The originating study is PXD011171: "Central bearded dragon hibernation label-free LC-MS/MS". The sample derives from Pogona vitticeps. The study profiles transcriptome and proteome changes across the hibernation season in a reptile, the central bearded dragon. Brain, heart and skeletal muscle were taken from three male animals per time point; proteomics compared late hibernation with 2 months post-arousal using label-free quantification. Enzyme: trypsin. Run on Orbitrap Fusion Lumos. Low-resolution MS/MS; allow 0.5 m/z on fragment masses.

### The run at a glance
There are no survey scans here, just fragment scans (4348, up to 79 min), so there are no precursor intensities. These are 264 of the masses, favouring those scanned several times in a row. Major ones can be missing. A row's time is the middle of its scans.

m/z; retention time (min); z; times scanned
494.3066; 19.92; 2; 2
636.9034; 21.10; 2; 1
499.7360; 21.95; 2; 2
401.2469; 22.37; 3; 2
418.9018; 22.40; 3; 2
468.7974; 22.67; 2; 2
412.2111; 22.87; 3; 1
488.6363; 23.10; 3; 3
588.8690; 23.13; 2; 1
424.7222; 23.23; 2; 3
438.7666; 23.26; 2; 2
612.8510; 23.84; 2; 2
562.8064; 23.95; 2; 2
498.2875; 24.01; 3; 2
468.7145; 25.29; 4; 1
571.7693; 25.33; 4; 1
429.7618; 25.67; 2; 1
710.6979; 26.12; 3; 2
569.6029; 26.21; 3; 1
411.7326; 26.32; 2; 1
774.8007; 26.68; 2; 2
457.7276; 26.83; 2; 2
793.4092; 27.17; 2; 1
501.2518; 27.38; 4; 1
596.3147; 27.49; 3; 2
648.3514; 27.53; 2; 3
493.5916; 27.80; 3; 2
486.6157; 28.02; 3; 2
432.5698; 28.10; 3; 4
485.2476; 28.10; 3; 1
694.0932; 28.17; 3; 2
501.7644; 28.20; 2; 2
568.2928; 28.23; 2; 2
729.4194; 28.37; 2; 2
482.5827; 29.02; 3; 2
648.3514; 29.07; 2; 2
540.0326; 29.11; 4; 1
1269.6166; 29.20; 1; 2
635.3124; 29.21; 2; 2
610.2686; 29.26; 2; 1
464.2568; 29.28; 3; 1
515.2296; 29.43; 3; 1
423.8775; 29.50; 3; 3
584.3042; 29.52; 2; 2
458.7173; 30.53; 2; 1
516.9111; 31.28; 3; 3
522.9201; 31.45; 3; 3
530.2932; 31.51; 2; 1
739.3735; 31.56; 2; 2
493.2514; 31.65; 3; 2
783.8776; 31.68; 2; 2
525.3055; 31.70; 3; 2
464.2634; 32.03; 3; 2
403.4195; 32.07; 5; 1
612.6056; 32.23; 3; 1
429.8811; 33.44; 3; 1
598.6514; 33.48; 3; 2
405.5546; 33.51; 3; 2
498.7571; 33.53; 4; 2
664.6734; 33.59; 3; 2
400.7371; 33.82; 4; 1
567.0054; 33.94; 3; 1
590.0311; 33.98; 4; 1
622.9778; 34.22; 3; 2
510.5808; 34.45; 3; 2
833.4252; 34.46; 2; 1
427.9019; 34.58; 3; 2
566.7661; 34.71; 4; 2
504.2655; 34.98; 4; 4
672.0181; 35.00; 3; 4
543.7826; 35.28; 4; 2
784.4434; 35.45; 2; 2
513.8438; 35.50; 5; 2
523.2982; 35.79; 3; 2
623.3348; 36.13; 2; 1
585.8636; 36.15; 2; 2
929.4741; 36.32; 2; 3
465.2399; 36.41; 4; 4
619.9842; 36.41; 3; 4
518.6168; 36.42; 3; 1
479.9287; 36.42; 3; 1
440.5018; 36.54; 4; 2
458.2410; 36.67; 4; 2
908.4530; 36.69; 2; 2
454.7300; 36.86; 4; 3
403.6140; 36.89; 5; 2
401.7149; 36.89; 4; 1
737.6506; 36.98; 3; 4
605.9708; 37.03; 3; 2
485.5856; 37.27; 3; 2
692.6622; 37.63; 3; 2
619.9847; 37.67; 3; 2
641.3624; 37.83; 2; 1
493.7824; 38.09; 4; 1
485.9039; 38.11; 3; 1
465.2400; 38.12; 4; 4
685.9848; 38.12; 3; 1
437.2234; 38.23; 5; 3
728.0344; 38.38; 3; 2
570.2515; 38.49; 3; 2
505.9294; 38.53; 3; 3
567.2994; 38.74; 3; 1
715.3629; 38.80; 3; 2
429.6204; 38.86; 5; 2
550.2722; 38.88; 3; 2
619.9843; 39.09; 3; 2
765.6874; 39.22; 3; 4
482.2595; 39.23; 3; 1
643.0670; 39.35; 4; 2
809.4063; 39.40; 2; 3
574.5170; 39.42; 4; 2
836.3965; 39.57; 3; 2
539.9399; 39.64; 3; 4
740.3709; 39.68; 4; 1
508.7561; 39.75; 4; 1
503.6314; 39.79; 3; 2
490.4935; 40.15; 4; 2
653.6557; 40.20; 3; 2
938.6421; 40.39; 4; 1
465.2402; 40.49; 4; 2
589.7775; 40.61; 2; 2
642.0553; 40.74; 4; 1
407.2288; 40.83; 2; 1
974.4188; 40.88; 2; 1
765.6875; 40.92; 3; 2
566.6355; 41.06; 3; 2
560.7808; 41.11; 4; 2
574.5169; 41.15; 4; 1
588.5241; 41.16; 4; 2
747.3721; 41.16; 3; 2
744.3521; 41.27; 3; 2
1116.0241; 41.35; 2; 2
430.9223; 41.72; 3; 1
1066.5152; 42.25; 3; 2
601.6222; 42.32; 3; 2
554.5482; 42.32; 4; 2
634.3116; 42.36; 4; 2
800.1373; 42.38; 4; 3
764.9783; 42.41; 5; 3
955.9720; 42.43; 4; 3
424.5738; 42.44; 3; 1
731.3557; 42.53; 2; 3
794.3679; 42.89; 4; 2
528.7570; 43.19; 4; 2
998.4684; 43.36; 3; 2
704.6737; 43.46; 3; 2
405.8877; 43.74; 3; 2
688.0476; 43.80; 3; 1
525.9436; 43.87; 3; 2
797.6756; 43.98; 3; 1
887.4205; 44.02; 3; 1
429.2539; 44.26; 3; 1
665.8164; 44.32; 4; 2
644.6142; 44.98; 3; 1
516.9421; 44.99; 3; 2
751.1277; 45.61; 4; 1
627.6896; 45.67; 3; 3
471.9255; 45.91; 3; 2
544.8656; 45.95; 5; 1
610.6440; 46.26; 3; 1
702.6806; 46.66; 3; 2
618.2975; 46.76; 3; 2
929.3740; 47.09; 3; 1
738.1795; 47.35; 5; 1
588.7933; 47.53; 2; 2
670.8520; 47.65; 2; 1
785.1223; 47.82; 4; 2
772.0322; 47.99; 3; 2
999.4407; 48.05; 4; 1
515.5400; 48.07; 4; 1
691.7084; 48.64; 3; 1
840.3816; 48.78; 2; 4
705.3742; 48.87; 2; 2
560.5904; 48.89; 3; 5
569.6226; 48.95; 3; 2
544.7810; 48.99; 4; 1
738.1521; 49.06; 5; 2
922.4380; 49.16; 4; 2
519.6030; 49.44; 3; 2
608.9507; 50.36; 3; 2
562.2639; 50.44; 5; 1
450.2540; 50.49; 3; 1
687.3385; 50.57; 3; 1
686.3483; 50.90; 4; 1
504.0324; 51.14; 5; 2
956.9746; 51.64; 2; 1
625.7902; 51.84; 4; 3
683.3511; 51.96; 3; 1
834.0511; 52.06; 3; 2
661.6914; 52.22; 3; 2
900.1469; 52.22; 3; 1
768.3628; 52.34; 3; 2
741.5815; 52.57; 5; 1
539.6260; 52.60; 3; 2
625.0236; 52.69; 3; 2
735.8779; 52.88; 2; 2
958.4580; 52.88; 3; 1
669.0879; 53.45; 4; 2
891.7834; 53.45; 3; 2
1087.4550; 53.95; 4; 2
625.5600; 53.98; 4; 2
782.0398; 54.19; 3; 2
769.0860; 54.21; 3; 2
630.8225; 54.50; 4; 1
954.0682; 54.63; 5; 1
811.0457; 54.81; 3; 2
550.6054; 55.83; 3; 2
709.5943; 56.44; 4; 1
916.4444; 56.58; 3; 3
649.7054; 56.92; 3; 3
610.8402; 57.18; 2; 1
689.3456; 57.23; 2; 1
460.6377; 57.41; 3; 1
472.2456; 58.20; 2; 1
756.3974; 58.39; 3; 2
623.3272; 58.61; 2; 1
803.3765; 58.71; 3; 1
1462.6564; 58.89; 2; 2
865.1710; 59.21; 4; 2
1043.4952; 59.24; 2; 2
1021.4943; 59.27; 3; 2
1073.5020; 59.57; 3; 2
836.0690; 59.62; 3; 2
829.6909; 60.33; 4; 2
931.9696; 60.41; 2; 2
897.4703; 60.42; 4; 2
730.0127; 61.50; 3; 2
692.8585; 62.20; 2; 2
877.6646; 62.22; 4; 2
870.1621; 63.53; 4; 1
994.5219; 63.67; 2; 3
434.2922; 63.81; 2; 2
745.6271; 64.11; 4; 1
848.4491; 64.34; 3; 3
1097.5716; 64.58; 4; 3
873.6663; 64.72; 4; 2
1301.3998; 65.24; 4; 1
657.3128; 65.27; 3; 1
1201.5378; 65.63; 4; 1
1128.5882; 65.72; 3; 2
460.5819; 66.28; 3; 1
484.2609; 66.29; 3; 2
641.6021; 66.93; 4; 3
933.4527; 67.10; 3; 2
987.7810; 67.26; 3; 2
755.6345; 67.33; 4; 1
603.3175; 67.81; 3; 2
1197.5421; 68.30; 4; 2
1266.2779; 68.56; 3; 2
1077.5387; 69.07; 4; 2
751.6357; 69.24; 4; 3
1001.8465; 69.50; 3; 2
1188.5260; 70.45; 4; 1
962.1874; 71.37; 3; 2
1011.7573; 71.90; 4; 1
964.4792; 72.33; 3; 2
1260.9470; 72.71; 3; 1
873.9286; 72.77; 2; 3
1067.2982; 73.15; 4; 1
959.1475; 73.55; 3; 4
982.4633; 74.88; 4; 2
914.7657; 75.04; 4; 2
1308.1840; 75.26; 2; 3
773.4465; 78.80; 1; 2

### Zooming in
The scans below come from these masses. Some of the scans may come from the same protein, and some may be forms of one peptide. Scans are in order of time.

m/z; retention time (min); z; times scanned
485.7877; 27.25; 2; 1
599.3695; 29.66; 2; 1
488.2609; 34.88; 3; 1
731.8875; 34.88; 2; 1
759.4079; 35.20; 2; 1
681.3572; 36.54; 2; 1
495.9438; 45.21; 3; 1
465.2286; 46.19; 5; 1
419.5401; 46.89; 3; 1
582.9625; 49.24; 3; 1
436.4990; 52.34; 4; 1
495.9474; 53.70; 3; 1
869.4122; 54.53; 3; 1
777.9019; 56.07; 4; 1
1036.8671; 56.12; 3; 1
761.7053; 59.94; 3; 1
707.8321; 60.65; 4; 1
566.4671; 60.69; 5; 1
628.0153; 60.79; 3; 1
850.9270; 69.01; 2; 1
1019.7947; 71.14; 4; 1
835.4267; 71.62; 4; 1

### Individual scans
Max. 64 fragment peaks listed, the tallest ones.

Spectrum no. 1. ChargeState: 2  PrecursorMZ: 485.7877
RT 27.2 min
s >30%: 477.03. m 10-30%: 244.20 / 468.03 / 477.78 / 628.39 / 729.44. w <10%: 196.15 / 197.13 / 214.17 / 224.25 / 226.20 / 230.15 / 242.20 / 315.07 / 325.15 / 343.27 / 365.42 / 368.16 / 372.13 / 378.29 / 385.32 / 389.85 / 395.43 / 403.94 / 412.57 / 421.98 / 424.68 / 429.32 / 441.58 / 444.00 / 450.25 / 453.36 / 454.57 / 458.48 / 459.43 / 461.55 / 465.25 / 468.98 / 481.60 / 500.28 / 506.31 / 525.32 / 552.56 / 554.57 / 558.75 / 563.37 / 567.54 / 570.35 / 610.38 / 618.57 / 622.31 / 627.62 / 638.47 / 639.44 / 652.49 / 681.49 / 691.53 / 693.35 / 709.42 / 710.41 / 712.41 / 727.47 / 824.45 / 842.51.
Top candidate: QLTKANAPK [99%]
Source protein: Glutamate dehydrogenase 1, mitochondrial (GLUD1, A0A6J0ULL7)
Assigned peaks: 477.03 is p-H2O++ | 729.44 is y7 | 628.39 is y6 | 244.20 is y2 | 500.28 is y5 | 709.42 is b7-H2O | 214.17 is a2 | 365.42 is y7++ | 842.51 is y8 | 429.32 is y4 | 226.20 is y2-H2O | 453.36 is b4-H2O | 638.47 is b6-H2O | 224.25 is b2-H2O | 242.20 is b2 | 727.47 is b7

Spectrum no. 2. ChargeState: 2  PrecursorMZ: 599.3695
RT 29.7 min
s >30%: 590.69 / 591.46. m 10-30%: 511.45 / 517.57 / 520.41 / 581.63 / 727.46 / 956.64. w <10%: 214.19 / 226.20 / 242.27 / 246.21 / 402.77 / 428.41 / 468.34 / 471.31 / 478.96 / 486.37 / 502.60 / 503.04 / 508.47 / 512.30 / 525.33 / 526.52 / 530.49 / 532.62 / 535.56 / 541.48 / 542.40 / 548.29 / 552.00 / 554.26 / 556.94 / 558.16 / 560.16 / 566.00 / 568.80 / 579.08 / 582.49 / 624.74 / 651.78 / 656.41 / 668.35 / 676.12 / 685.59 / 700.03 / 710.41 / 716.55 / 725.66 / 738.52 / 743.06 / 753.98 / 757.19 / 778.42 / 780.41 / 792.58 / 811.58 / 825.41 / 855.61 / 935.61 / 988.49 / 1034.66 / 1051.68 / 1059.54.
Against scan 1, the neutral mass is about 227.16 Da heavier. Shared peaks include that scan's b2. Moved by the same mass: scan 1's y6 to 855.61 (y8 here), y7 to 956.64 (y9 here).
Top candidate: QLTKANAPKVK [99%]
Source protein: Glutamate dehydrogenase 1, mitochondrial (GLUD1, A0A6J0ULL7)
Assigned peaks: 590.69 is p-H2O++ | 956.64 is y9 | 727.46 is y7 or b7 | 517.57 is b10-H2O++ | 542.40 is y5 or b5 | 526.52 is b10++ or y10-H2O++ | 855.61 is y8 | 214.19 is a2 | 935.61 is b9-NH3 | 1034.66 is b10-NH3 | 246.21 is y2 | 242.27 is b2

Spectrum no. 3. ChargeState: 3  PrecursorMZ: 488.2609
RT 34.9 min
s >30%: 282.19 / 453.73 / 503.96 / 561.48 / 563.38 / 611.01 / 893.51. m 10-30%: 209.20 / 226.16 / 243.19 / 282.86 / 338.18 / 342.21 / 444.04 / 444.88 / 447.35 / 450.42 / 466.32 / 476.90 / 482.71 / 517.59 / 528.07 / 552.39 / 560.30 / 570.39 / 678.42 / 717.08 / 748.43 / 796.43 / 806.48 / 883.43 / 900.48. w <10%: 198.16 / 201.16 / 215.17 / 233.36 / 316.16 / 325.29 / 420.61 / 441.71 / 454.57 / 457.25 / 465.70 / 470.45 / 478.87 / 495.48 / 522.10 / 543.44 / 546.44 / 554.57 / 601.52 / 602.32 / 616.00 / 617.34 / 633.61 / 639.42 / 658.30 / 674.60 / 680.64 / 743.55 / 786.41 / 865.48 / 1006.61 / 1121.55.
Top candidate: NKVDLSQDPKYR [99%]
Source protein: Myosin-binding protein C, cardiac-type (MYBPC3, A0ABM5F9V1)
Assigned peaks: 282.19 is y4++ | 611.01 is y10++ | 563.38 is y4 | 561.48 is y9++ | 503.96 is y8++ | 893.51 is y7 | 678.42 is y5 | 447.35 is y7++ | 900.48 is b8 | 466.32 is y3 | 226.16 is b2-NH3 | 806.48 is y6 | 883.43 is b8-NH3 | 243.19 is b2 | 342.21 is b3 | 552.39 is b5-H2O or y9-H2O++ | 570.39 is b5 | 338.18 is y2 | 1121.55 is y9 | 457.25 is b4 | 1006.61 is y8 | 546.44 is y4-NH3 | 639.42 is b6-H2O | 215.17 is a2 | 325.29 is b3-NH3

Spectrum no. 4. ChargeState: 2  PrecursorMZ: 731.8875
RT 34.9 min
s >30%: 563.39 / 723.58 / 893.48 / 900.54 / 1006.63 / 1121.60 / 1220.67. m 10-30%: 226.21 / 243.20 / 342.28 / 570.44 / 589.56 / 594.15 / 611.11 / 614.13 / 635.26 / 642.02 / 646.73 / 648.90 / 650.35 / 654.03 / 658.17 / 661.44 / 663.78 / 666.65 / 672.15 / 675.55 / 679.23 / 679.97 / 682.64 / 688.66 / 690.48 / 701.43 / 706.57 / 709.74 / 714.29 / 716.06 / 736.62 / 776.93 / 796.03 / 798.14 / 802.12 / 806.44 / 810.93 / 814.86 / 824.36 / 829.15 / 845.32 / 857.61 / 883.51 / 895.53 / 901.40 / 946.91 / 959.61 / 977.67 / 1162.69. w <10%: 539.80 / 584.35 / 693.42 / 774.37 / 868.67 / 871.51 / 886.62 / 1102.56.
The same neutral mass as scan 3, in a different charge state and at about the same time. The peaks in common include that scan's b5, b8, y4, y6, y7, y8, y9 and y10++.
Top candidate: NKVDLSQDPKYR [99%]
Source protein: Myosin-binding protein C, cardiac-type (MYBPC3, A0ABM5F9V1)
Assigned peaks: 1121.60 is y9 | 563.39 is y4 | 1220.67 is y10 | 893.48 is y7 | 900.54 is b8 | 1006.63 is y8 | 342.28 is b3 | 806.44 is y6 | 611.11 is y10++ | 243.20 is b2 | 570.44 is b5 | 226.21 is b2-NH3 | 883.51 is b8-NH3 | 901.40 is b8 M+1

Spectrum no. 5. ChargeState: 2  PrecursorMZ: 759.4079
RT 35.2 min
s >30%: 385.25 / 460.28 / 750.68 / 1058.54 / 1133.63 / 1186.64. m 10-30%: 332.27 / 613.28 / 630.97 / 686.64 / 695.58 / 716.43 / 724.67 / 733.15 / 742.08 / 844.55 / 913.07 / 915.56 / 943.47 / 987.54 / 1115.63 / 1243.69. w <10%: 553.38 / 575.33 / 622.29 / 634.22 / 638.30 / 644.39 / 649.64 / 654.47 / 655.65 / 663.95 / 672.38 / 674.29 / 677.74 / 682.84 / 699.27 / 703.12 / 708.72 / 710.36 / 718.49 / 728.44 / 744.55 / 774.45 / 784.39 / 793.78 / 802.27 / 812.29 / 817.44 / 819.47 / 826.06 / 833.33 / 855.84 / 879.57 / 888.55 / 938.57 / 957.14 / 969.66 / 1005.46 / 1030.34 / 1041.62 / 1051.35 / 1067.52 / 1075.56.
Top candidate: RLDPAYQVDKGQK [99%]
Source protein: Myosin-binding protein C, cardiac-type (MYBPC3, A0ABM5F9V1)
Assigned peaks: 1133.63 is y10 | 385.25 is b3 | 1058.54 is b9 | 750.68 is p-H2O++ | 1186.64 is b10 | 460.28 is y4 | 844.55 is b7 | 943.47 is b8 | 332.27 is y3 | 716.43 is b6 | 915.56 is a8 | 1243.69 is b11 | 1115.63 is y10-H2O | 575.33 is y5 | 672.38 is y12-H2O++ | 1041.62 is b9-NH3 | 784.39 is y7-H2O | 553.38 is b5

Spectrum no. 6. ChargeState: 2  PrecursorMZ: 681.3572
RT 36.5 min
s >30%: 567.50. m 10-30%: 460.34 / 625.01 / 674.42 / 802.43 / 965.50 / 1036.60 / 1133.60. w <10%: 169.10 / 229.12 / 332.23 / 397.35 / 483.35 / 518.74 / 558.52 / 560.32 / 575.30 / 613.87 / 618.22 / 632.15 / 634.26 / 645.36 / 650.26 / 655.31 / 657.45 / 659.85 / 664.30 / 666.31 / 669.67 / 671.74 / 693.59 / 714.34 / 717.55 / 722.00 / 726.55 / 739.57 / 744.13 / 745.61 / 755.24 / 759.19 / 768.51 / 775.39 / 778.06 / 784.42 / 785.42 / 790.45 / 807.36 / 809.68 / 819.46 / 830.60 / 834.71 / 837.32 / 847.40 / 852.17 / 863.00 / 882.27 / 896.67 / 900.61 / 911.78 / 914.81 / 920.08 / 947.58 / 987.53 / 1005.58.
Relative to scan 5, this peptide measures about 156.10 Da lighter. Shared peaks include that scan's y3, y4, y5 and y10. Moved by the same mass: scan 5's b3 to 229.12 (b2 here), b5 to 397.35 (b4 here), b6 to 560.32 (b5 here).
Top candidate: LDPAYQVDKGQK [99%]
Source protein: Myosin-binding protein C, cardiac-type (MYBPC3, A0ABM5F9V1)
Assigned peaks: 567.50 is y10++ | 965.50 is y8 | 674.42 is y6 | 1133.60 is y10 | 802.43 is y7 | 460.34 is y4 | 1036.60 is y9 | 625.01 is y11++ | 558.52 is y10-H2O++ | 785.42 is y7-NH3 | 575.30 is y5 | 332.23 is y3 | 657.45 is y6-NH3 | 560.32 is b5 | 784.42 is y7-H2O | 229.12 is b2 | 947.58 is y8-H2O | 397.35 is b4

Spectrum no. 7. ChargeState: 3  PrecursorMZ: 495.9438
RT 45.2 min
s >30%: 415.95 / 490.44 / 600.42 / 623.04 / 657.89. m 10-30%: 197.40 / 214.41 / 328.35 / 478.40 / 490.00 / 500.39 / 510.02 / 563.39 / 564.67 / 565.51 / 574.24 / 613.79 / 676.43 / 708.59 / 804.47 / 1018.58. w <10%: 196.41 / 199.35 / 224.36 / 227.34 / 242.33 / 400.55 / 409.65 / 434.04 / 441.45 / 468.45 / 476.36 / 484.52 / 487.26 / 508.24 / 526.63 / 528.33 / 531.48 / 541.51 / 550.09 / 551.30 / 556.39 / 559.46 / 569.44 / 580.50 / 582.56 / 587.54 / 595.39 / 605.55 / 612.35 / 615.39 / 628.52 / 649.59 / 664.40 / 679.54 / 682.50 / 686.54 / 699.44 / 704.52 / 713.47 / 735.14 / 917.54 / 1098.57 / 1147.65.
Top candidate: QIPETLKIETGEK [99%]
Source protein: NADH dehydrogenase [ubiquinone] iron-sulfur protein 3, mitochondrial (NDUFS3, A0A6J0UAU7)
Assigned peaks: 623.04 is y11++ | 415.95 is y11+++ | 676.43 is y6 | 1018.58 is y9 | 804.47 is y7 | 510.02 is y9++ | 574.24 is y10++ | 613.79 is y11-H2O++ | 563.39 is y5 | 490.00 is p-H2O+++ | 434.04 is y4 | 664.40 is b6-H2O | 569.44 is b5 | 917.54 is y8 | 551.30 is b5-H2O | 468.45 is b4 | 1147.65 is y10 | 682.50 is b6 | 242.33 is b2 | 679.54 is y12++

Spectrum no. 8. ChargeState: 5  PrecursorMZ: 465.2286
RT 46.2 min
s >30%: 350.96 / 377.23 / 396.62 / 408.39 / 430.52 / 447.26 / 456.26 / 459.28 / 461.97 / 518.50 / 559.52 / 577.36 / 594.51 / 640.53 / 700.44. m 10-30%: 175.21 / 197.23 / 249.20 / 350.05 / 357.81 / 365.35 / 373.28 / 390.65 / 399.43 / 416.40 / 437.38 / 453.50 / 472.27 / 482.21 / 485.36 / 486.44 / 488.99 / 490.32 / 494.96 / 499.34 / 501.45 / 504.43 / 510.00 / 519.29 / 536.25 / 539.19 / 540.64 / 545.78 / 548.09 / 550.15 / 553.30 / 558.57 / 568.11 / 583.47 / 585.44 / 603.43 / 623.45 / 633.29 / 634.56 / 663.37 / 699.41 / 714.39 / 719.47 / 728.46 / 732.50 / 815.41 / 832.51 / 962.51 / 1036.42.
Top candidate: YKEHDFSEVPKFTHSLSDR [99%]
Source protein: Myosin-binding protein C, cardiac-type (MYBPC3, A0ABM5F9V1)
Assigned peaks: 594.51 is y10++ | 461.97 is p-H2O^5 | 577.36 is y5 | 559.52 is b9-H2O++ | 408.39 is y7++ | 396.62 is y10+++ | 377.23 is y3 | 545.78 is y9++ | 815.41 is y7 | 962.51 is y8 | 490.32 is y4 | 175.21 is y1 | 714.39 is y6 | 472.27 is y4-H2O | 1036.42 is b8 | 357.81 is y6++

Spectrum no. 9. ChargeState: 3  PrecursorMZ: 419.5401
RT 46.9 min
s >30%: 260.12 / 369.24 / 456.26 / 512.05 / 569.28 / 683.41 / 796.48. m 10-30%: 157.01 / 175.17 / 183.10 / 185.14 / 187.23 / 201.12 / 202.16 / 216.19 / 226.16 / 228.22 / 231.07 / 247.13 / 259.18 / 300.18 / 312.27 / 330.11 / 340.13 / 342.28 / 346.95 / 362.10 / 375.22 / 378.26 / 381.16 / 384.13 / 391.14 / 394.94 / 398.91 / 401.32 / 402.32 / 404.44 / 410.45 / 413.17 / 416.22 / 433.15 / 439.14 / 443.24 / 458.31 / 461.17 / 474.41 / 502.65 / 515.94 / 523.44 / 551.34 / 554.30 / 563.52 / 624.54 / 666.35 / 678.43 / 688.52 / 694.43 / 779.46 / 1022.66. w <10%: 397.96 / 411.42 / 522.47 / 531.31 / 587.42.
Top candidate: MDDVLNISGHR [99%]
Source protein: Acetyl-coenzyme A synthetase (ACSS1, A0ABM5FFP7)
Assigned peaks: 456.26 is y4 | 683.41 is y6 | 796.48 is y7 | 569.28 is y5 | 369.24 is y3 | 401.32 is b7++ | 175.17 is y1 | 362.10 is b3 | 779.46 is y7-NH3 | 398.91 is y7++ | 443.24 is b4-H2O | 461.17 is b4 | 312.27 is y2 | 247.13 is b2 | 563.52 is y10++ | 342.28 is y6++

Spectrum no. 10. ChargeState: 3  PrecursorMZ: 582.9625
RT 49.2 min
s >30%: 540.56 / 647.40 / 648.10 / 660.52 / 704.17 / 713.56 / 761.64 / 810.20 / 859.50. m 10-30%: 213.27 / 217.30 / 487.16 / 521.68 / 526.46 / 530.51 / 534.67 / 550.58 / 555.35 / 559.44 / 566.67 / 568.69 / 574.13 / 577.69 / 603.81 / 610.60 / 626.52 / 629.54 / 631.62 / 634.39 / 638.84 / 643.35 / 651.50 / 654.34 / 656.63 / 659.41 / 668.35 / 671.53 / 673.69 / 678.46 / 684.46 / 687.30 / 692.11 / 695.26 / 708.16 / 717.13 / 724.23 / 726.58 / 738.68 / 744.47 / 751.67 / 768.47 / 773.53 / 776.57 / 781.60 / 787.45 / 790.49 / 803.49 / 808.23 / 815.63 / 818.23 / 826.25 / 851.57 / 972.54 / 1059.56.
Top candidate: GAPDISFSIDANKQQR [99%]
Source protein: Dystrobrevin alpha isoform X1 (DTNA, A0ABM5GBH8)
Assigned peaks: 540.56 is y14+++ | 761.64 is y13++ | 704.17 is y12++ | 810.20 is y14++ | 647.40 is y11++ | 859.50 is y7 | 603.81 is y10++ | 530.51 is y9++ | 1059.56 is y9 | 744.47 is y6 | 972.54 is y8 | 559.44 is y4 | 487.16 is y8++

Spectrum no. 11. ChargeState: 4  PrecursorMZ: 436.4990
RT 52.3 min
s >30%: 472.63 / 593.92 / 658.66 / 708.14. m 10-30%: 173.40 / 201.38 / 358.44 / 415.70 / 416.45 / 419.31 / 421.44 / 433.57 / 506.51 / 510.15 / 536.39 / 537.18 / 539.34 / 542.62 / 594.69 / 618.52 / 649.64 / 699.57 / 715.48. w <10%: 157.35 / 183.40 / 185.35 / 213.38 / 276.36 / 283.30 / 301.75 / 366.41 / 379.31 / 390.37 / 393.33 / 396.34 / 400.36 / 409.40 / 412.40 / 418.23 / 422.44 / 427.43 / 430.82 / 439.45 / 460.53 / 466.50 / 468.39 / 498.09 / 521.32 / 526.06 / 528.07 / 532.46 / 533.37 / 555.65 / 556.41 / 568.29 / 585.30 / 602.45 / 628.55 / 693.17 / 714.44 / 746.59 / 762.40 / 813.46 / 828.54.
Top candidate: GASIVEDKLVEGLRTR [99%]
Source protein: Glutamate dehydrogenase 1, mitochondrial (GLUD1, A0A6J0ULL7)
Assigned peaks: 708.14 is y12++ | 472.63 is y8++ or y12+++ | 658.66 is y11++ | 593.92 is y10++ | 536.39 is y9++ | 539.34 is b6-H2O or y14+++ | 510.15 is y13+++ | 415.70 is y7++ | 396.34 is y10+++ | 301.75 is y5++ | 602.45 is y5 | 813.46 is y7-NH3 | 714.44 is y6-NH3 | 276.36 is y2

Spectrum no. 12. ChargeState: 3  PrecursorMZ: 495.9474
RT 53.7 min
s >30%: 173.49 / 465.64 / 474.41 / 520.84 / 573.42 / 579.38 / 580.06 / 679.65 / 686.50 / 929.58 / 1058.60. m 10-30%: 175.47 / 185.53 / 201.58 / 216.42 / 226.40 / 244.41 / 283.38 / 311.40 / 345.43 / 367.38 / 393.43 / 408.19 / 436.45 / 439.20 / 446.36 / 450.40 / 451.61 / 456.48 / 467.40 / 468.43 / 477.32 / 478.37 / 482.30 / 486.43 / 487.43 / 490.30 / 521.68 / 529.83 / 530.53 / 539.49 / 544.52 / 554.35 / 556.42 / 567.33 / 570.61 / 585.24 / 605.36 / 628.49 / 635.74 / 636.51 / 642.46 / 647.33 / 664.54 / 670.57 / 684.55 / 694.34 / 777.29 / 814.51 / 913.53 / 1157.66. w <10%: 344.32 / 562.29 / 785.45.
Compared with scan 11, this peptide measures about 257.15 Da lighter. Moved by the same mass, divided by the ion's charge: scan 11's y5++ to 173.49 (y3++ here), y10++ to 465.64 (y8++ here), y11++ to 529.83 (y9++ here), y12++ to 579.38 (y10++ here).
Top candidate: GASIVEDKLVEGLR [99%]
Source protein: Glutamate dehydrogenase 1, mitochondrial (GLUD1, A0A6J0ULL7)
Assigned peaks: 579.38 is y10++ | 679.65 is y12++ | 573.42 is y5 | 686.50 is y6 | 474.41 is y4 | 929.58 is y8 | 465.64 is y8++ | 1058.60 is y9 | 520.84 is y9-H2O++ | 173.49 is y3++ | 814.51 is y7 | 529.83 is y9++ | 1157.66 is y10 | 490.30 is p-H2O+++ | 913.53 is b9 | 477.32 is y13+++

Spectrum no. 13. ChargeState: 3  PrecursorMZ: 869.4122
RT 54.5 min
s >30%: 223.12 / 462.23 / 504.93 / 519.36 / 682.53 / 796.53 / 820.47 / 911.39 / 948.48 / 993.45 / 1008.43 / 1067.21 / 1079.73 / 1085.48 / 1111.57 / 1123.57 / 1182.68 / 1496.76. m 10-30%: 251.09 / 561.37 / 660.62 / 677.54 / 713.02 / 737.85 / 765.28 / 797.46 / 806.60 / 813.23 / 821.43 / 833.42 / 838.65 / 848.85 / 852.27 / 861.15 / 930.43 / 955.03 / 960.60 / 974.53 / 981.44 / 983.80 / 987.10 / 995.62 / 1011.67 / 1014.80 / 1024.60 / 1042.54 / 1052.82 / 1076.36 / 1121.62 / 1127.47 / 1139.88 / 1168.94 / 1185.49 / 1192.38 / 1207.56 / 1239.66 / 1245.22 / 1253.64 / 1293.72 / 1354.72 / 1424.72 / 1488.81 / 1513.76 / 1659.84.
Top candidate: ILTINHC[Carbamidomethyl]SLADDAAYQC[Carbamidomethyl]VVGEEK [99%]
Source protein: Myosin-binding protein C, cardiac-type (MYBPC3, A0ABM5F9V1)
Assigned peaks: 1111.57 is y9 | 820.47 is y7 | 948.48 is y8 | 1123.57 is b10 | 1182.68 is y10 | 462.23 is y4 | 713.02 is b13++ | 561.37 is y5 | 677.54 is b12++ | 1424.72 is b13 | 930.43 is y8-H2O | 1024.60 is a9 | 821.43 is y7 M+1 | 1253.64 is y11 | 1139.88 is y20++

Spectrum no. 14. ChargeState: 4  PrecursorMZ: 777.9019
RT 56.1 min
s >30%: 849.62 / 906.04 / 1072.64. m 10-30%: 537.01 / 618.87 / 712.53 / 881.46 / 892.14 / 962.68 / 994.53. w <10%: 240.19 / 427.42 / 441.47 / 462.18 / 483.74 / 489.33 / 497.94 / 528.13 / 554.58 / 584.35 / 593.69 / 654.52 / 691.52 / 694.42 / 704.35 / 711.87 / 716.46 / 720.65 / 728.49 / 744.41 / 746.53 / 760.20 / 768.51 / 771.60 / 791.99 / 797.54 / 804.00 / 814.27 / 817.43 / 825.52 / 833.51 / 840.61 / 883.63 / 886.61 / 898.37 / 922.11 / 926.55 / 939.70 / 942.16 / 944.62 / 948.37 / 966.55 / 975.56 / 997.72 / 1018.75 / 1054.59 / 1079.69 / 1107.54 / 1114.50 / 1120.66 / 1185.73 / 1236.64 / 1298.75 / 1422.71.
Top candidate: AQRLDC[Carbamidomethyl]HILEADC[Carbamidomethyl]DILIPAASEKQLTK [99%]
Source protein: Glutamate dehydrogenase 1, mitochondrial (GLUD1, A0A6J0ULL7)
Assigned peaks: 849.62 is b14++ | 1072.64 is y10 | 906.04 is b15++ | 537.01 is y10++ | 962.68 is b16++ | 618.87 is b10++ | 994.53 is b8 | 881.46 is b7 | 584.35 is b5 | 654.52 is b11++ | 711.87 is b12++ | 1107.54 is b9 | 825.52 is b22-H2O+++ | 975.56 is y9 | 497.94 is b8++ | 833.51 is y7 | 1185.73 is y11 | 746.53 is y6 | 1236.64 is b10 | 1054.59 is y10-H2O | 791.99 is b13++ | 744.41 is b6 | 966.55 is a8 | 1298.75 is y12 | 1422.71 is b12 | 886.61 is y8-H2O | 728.49 is y6-H2O | 489.33 is y4

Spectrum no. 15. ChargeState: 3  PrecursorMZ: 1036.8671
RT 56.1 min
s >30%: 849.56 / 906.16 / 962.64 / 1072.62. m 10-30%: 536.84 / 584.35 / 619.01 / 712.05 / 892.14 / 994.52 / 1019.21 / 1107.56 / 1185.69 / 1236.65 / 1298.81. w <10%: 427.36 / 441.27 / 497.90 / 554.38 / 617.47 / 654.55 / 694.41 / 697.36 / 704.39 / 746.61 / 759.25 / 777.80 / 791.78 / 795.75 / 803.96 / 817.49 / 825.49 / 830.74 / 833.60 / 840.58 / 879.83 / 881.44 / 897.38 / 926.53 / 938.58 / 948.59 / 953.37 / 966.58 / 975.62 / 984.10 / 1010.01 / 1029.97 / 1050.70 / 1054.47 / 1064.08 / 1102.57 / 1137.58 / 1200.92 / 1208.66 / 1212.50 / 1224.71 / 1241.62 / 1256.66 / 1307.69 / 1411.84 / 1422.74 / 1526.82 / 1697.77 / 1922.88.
Same neutral mass as scan 14, in a different charge state and at about the same time. Recurring here: scan 14's b16++, y6, y7, y9, y10, y10++, y11 and y12.
Top candidate: AQRLDC[Carbamidomethyl]HILEADC[Carbamidomethyl]DILIPAASEKQLTK [99%]
Source protein: Glutamate dehydrogenase 1, mitochondrial (GLUD1, A0A6J0ULL7)
Assigned peaks: 1072.62 is y10 | 849.56 is b14++ | 906.16 is b15++ | 962.64 is b16++ | 1185.69 is y11 | 1019.21 is b17++ | 1298.81 is y12 | 994.52 is b8 | 712.05 is b12++ or b18+++ | 1107.56 is b9 | 536.84 is y10++ | 584.35 is b5 | 619.01 is b10++ | 1236.65 is b10 | 825.49 is b22-H2O+++ | 881.44 is b7 | 948.59 is b25-H2O+++ | 840.58 is b14-H2O++ | 497.90 is b8++ | 1697.77 is b14 | 1422.74 is b12 | 975.62 is y9 | 746.61 is y6 | 1307.69 is b11 | 554.38 is b9++ | 1411.84 is y13 | 833.60 is y7 | 1010.01 is b17-H2O++ | 654.55 is b11++ | 617.47 is y5 | 1208.66 is a10 | 1526.82 is y14

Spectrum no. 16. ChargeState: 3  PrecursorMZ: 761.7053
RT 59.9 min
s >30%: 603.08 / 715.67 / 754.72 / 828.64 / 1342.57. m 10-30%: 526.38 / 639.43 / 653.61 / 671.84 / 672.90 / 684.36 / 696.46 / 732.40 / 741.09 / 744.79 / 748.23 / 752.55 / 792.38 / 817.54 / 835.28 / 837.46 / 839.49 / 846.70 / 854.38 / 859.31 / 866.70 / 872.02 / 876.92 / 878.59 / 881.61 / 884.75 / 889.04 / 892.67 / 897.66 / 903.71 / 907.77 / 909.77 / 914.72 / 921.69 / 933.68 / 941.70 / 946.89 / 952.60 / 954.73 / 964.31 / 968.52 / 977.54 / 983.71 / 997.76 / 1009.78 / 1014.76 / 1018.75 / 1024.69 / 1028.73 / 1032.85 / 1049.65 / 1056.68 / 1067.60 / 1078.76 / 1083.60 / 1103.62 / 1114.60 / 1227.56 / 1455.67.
Top candidate: LDC[Carbamidomethyl]HILEADC[Carbamidomethyl]DILIPAASEK [99%]
Source protein: Glutamate dehydrogenase 1, mitochondrial (GLUD1, A0A6J0ULL7)
Assigned peaks: 1342.57 is b11 | 828.64 is y8 | 715.67 is y7 | 952.60 is b8 | 881.61 is b7 | 752.55 is b6 | 1067.60 is b9 | 639.43 is b5 | 941.70 is y9 | 1455.67 is b12 | 1056.68 is y10 | 1049.65 is b9-H2O | 671.84 is b11++ | 1227.56 is b10 | 526.38 is b4

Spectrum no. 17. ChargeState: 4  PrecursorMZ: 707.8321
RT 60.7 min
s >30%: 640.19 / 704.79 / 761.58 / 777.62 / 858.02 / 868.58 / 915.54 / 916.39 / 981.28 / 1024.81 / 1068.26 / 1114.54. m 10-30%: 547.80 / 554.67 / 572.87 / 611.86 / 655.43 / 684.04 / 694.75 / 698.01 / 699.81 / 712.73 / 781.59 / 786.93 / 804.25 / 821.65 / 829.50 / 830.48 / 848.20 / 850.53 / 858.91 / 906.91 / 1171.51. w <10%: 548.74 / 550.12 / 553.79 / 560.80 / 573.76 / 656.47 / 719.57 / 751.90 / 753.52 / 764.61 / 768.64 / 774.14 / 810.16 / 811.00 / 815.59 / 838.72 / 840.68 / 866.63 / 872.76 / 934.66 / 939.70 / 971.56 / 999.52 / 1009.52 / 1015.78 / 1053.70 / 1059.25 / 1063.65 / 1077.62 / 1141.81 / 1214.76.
Top candidate: RMTSAFSSMDGHEDGRELDFSALLR [99%]
Source protein: Myosin-binding protein C, cardiac-type (MYBPC3, A0ABM5F9V1)
Assigned peaks: 858.02 is y15++ | 1024.81 is y18++ | 981.28 is y17++ | 915.54 is y16++ | 1068.26 is y19++ | 868.58 is b8 | 1114.54 is b10 | 1171.51 is b11 | 829.50 is y14++ | 781.59 is b7 | 712.73 is y19+++ | 850.53 is b8-H2O | 821.65 is y7 | 848.20 is y23+++ or b23+++ | 999.52 is b9 | 719.57 is b13++ | 764.61 is b7-NH3 | 1141.81 is y20++ | 1214.76 is b22++ | 934.66 is y8 | 753.52 is a7 | 1063.65 is y9

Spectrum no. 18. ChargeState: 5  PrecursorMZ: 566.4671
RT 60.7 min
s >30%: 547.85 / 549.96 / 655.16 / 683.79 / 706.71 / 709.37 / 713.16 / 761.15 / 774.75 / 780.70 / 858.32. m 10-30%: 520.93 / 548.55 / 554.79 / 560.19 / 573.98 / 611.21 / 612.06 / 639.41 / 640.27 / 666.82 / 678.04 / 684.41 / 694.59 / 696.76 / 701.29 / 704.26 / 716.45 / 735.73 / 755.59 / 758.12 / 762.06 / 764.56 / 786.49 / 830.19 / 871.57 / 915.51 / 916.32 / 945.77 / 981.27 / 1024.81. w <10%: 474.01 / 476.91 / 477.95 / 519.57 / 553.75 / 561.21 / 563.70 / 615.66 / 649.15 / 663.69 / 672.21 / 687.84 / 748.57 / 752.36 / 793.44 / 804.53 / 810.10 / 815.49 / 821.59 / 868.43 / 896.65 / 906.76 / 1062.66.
Same neutral mass as scan 17, in a different charge state and at about the same time. The peaks in common include scan 17's b8, y7, y15++, y16++ and y18++.
Top candidate: RMTSAFSSMDGHEDGRELDFSALLR [99%]
Source protein: Myosin-binding protein C, cardiac-type (MYBPC3, A0ABM5F9V1)
Assigned peaks: 655.16 is b12++ | 858.32 is y15++ | 761.15 is y13++ | 915.51 is y16++ | 1024.81 is y18++ | 868.43 is b8 | 821.59 is y7 | 810.10 is b22+++

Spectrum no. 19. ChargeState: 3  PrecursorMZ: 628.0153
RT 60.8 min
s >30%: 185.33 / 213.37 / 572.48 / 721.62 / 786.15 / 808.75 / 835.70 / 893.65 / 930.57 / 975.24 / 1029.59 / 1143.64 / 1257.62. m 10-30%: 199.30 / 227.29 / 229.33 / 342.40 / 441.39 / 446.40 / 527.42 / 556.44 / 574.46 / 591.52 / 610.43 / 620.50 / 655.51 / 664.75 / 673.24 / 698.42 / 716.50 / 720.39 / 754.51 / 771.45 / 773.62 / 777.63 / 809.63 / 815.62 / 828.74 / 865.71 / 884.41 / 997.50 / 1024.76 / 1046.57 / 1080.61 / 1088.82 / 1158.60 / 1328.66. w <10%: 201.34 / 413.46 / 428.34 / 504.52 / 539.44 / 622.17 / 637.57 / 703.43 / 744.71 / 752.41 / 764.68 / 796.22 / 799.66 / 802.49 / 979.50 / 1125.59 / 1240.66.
Top candidate: LVVELANPDEEVKWLK [99%]
Source protein: Myosin-binding protein C, cardiac-type (MYBPC3, A0ABM5F9V1)
Assigned peaks: 1143.64 is y9 | 185.33 is a2 | 721.62 is y12++ | 835.70 is y14++ | 572.48 is y9++ | 786.15 is y13++ | 1257.62 is y10 | 213.37 is b2 | 664.75 is y11++ | 1328.66 is y11 | 441.39 is b4 | 673.24 is y5 | 1046.57 is y8 | 446.40 is y3 | 556.44 is y4-H2O | 1080.61 is b10 | 574.46 is y4 | 622.17 is p-H2O+++ | 428.34 is y3-H2O | 802.49 is y6

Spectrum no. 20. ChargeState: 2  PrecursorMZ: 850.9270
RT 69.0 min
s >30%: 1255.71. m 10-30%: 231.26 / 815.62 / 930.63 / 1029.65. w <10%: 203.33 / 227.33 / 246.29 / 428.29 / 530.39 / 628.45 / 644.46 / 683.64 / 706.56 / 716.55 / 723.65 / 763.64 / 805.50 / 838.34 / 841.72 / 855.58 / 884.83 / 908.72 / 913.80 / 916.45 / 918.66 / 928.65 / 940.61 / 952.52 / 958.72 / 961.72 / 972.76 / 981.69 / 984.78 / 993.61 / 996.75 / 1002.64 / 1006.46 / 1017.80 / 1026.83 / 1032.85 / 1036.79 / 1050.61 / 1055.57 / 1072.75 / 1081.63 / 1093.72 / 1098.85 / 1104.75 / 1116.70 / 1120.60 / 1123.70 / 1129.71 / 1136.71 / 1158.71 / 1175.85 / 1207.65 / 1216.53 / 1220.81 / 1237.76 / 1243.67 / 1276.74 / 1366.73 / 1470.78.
Top candidate: TESQPEVDVWEILR [99%]
Source protein: Myosin-binding protein C, cardiac-type (MYBPC3, A0ABM5F9V1)
Assigned peaks: 1255.71 is y10 | 930.63 is y7 | 1029.65 is y8 | 231.26 is b2 | 815.62 is y6 | 628.45 is y10++ | 1470.78 is y12 | 1158.71 is y9 | 716.55 is y5 | 203.33 is a2 | 1237.76 is y10-H2O | 1366.73 is y11-NH3 | 530.39 is y4 | 428.29 is b4-H2O | 644.46 is a6

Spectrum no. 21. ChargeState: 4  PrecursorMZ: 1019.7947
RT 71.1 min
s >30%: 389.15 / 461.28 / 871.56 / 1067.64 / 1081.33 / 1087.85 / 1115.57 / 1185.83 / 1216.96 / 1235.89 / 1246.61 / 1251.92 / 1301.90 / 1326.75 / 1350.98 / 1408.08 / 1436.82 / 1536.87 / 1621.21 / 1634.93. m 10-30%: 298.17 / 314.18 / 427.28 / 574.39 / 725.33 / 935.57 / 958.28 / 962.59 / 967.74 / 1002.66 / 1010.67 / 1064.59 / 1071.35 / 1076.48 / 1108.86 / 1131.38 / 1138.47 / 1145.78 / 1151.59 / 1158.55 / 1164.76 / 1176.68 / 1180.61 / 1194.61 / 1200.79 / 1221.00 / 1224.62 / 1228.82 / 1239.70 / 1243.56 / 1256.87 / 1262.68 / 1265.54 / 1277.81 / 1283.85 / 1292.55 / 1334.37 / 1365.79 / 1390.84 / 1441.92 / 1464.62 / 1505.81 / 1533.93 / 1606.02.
Top candidate: LDC[Carbamidomethyl]MSQTPDTIIVVAGNKLRLDVPISGDPVPTVIWQK [99%]
Source protein: Myosin-binding protein C, cardiac-type (MYBPC3, A0ABM5F9V1)
Assigned peaks: 1067.64 is y9 | 871.56 is y7 | 1408.08 is y26++ | 1081.33 is y30+++ | 1621.21 is y30++ | 1301.90 is y24++ | 1536.87 is y14 | 389.15 is b3 | 1216.96 is y22++ | 1326.75 is y12 | 461.28 is y3 | 1464.62 is y27++ | 1164.76 is y10-H2O | 1221.00 is b22++ | 574.39 is y4 | 1131.38 is y20++ or b10-H2O | 1010.67 is y18++ | 1239.70 is y11

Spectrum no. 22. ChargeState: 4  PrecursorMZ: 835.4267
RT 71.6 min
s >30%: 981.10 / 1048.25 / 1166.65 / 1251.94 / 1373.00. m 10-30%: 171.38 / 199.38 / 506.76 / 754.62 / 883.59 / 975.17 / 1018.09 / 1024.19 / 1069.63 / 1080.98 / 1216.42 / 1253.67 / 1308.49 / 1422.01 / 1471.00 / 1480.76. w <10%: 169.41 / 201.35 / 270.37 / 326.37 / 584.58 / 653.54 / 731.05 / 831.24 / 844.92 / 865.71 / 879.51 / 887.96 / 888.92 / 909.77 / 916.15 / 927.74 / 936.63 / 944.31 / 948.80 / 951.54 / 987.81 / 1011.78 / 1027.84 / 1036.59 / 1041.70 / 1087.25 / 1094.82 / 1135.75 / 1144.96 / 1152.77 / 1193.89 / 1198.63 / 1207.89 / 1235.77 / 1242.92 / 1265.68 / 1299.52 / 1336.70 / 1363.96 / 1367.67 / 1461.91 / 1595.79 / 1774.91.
Top candidate: VVAEPVELAQEFRKFDLNSPWETFPAYR [99%]
Source protein: NADH dehydrogenase [ubiquinone] iron-sulfur protein 3, mitochondrial (NDUFS3, A0A6J0UAU7)
Assigned peaks: 981.10 is y24+++ | 1251.94 is y20++ | 1166.65 is y9 | 1373.00 is y22++ | 1471.00 is y24++ | 1308.49 is y21++ | 171.38 is a2 | 975.17 is y24-H2O+++ | 1216.42 is y19++ | 883.59 is y7 | 754.62 is y6 | 1069.63 is y8 | 1024.19 is y25+++ | 199.38 is b2 | 1018.09 is y25-H2O+++ | 1480.76 is y12 | 1253.67 is y10 | 1080.98 is y27+++ | 1363.96 is y22-H2O++ | 1087.25 is b19++ | 1041.70 is y26-H2O+++ | 270.37 is b3 | 653.54 is y5 | 1461.91 is y24-H2O++ | 1367.67 is y11 | 1135.75 is b20++ | 1242.92 is y20-H2O++ | 831.24 is p-H2O++++ | 1235.77 is y10-H2O | 948.80 is y23+++ | 1036.59 is b10 | 1595.79 is y13

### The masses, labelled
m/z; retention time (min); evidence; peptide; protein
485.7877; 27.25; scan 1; QLTKANAPK; GLUD1
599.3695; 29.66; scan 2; QLTKANAPKVK; GLUD1
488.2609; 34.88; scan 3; NKVDLSQDPKYR; MYBPC3
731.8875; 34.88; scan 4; NKVDLSQDPKYR; MYBPC3
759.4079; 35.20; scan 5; RLDPAYQVDKGQK; MYBPC3
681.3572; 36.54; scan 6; LDPAYQVDKGQK; MYBPC3
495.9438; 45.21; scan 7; QIPETLKIETGEK; NDUFS3
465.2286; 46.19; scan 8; YKEHDFSEVPKFTHSLSDR; MYBPC3
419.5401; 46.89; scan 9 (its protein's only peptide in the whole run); MDDVLNISGHR; ACSS1 (rests on one peptide)
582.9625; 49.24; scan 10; GAPDISFSIDANKQQR; DTNA
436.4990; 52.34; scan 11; GASIVEDKLVEGLRTR; GLUD1
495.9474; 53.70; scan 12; GASIVEDKLVEGLR; GLUD1
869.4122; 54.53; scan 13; ILTINHC[Carbamidomethyl]SLADDAAYQC[Carbamidomethyl]VVGEEK; MYBPC3
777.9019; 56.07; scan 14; AQRLDC[Carbamidomethyl]HILEADC[Carbamidomethyl]DILIPAASEKQLTK; GLUD1
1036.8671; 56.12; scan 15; AQRLDC[Carbamidomethyl]HILEADC[Carbamidomethyl]DILIPAASEKQLTK; GLUD1
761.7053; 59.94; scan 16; LDC[Carbamidomethyl]HILEADC[Carbamidomethyl]DILIPAASEK; GLUD1
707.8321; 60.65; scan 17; RMTSAFSSMDGHEDGRELDFSALLR; MYBPC3
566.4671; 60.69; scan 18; RMTSAFSSMDGHEDGRELDFSALLR; MYBPC3
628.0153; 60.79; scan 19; LVVELANPDEEVKWLK; MYBPC3
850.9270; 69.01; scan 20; TESQPEVDVWEILR; MYBPC3
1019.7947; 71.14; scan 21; LDC[Carbamidomethyl]MSQTPDTIIVVAGNKLRLDVPISGDPVPTVIWQK; MYBPC3
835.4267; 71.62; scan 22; VVAEPVELAQEFRKFDLNSPWETFPAYR; NDUFS3

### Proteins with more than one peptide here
- Scans 1, 2, 11, 12, 14, 15 and 16: 6 peptides of Glutamate dehydrogenase 1, mitochondrial (GLUD1, A0A6J0ULL7). These scans cover residues 75-90 and 362-395 of its 556 residues.
- Scans 3, 4, 5, 6, 8, 13, 17, 18, 19, 20 and 21: 9 peptides of Myosin-binding protein C, cardiac-type (MYBPC3, A0ABM5F9V1). These scans cover residues 289-313, 328-341, 383-395, 398-413, 435-457, 664-700, 1187-1205 and 1232-1243 of its 1289 residues.
- Scans 7 and 22: 2 peptides of NADH dehydrogenase [ubiquinone] iron-sulfur protein 3, mitochondrial (NDUFS3, A0A6J0UAU7). These scans cover residues 211-251 of its 263 residues.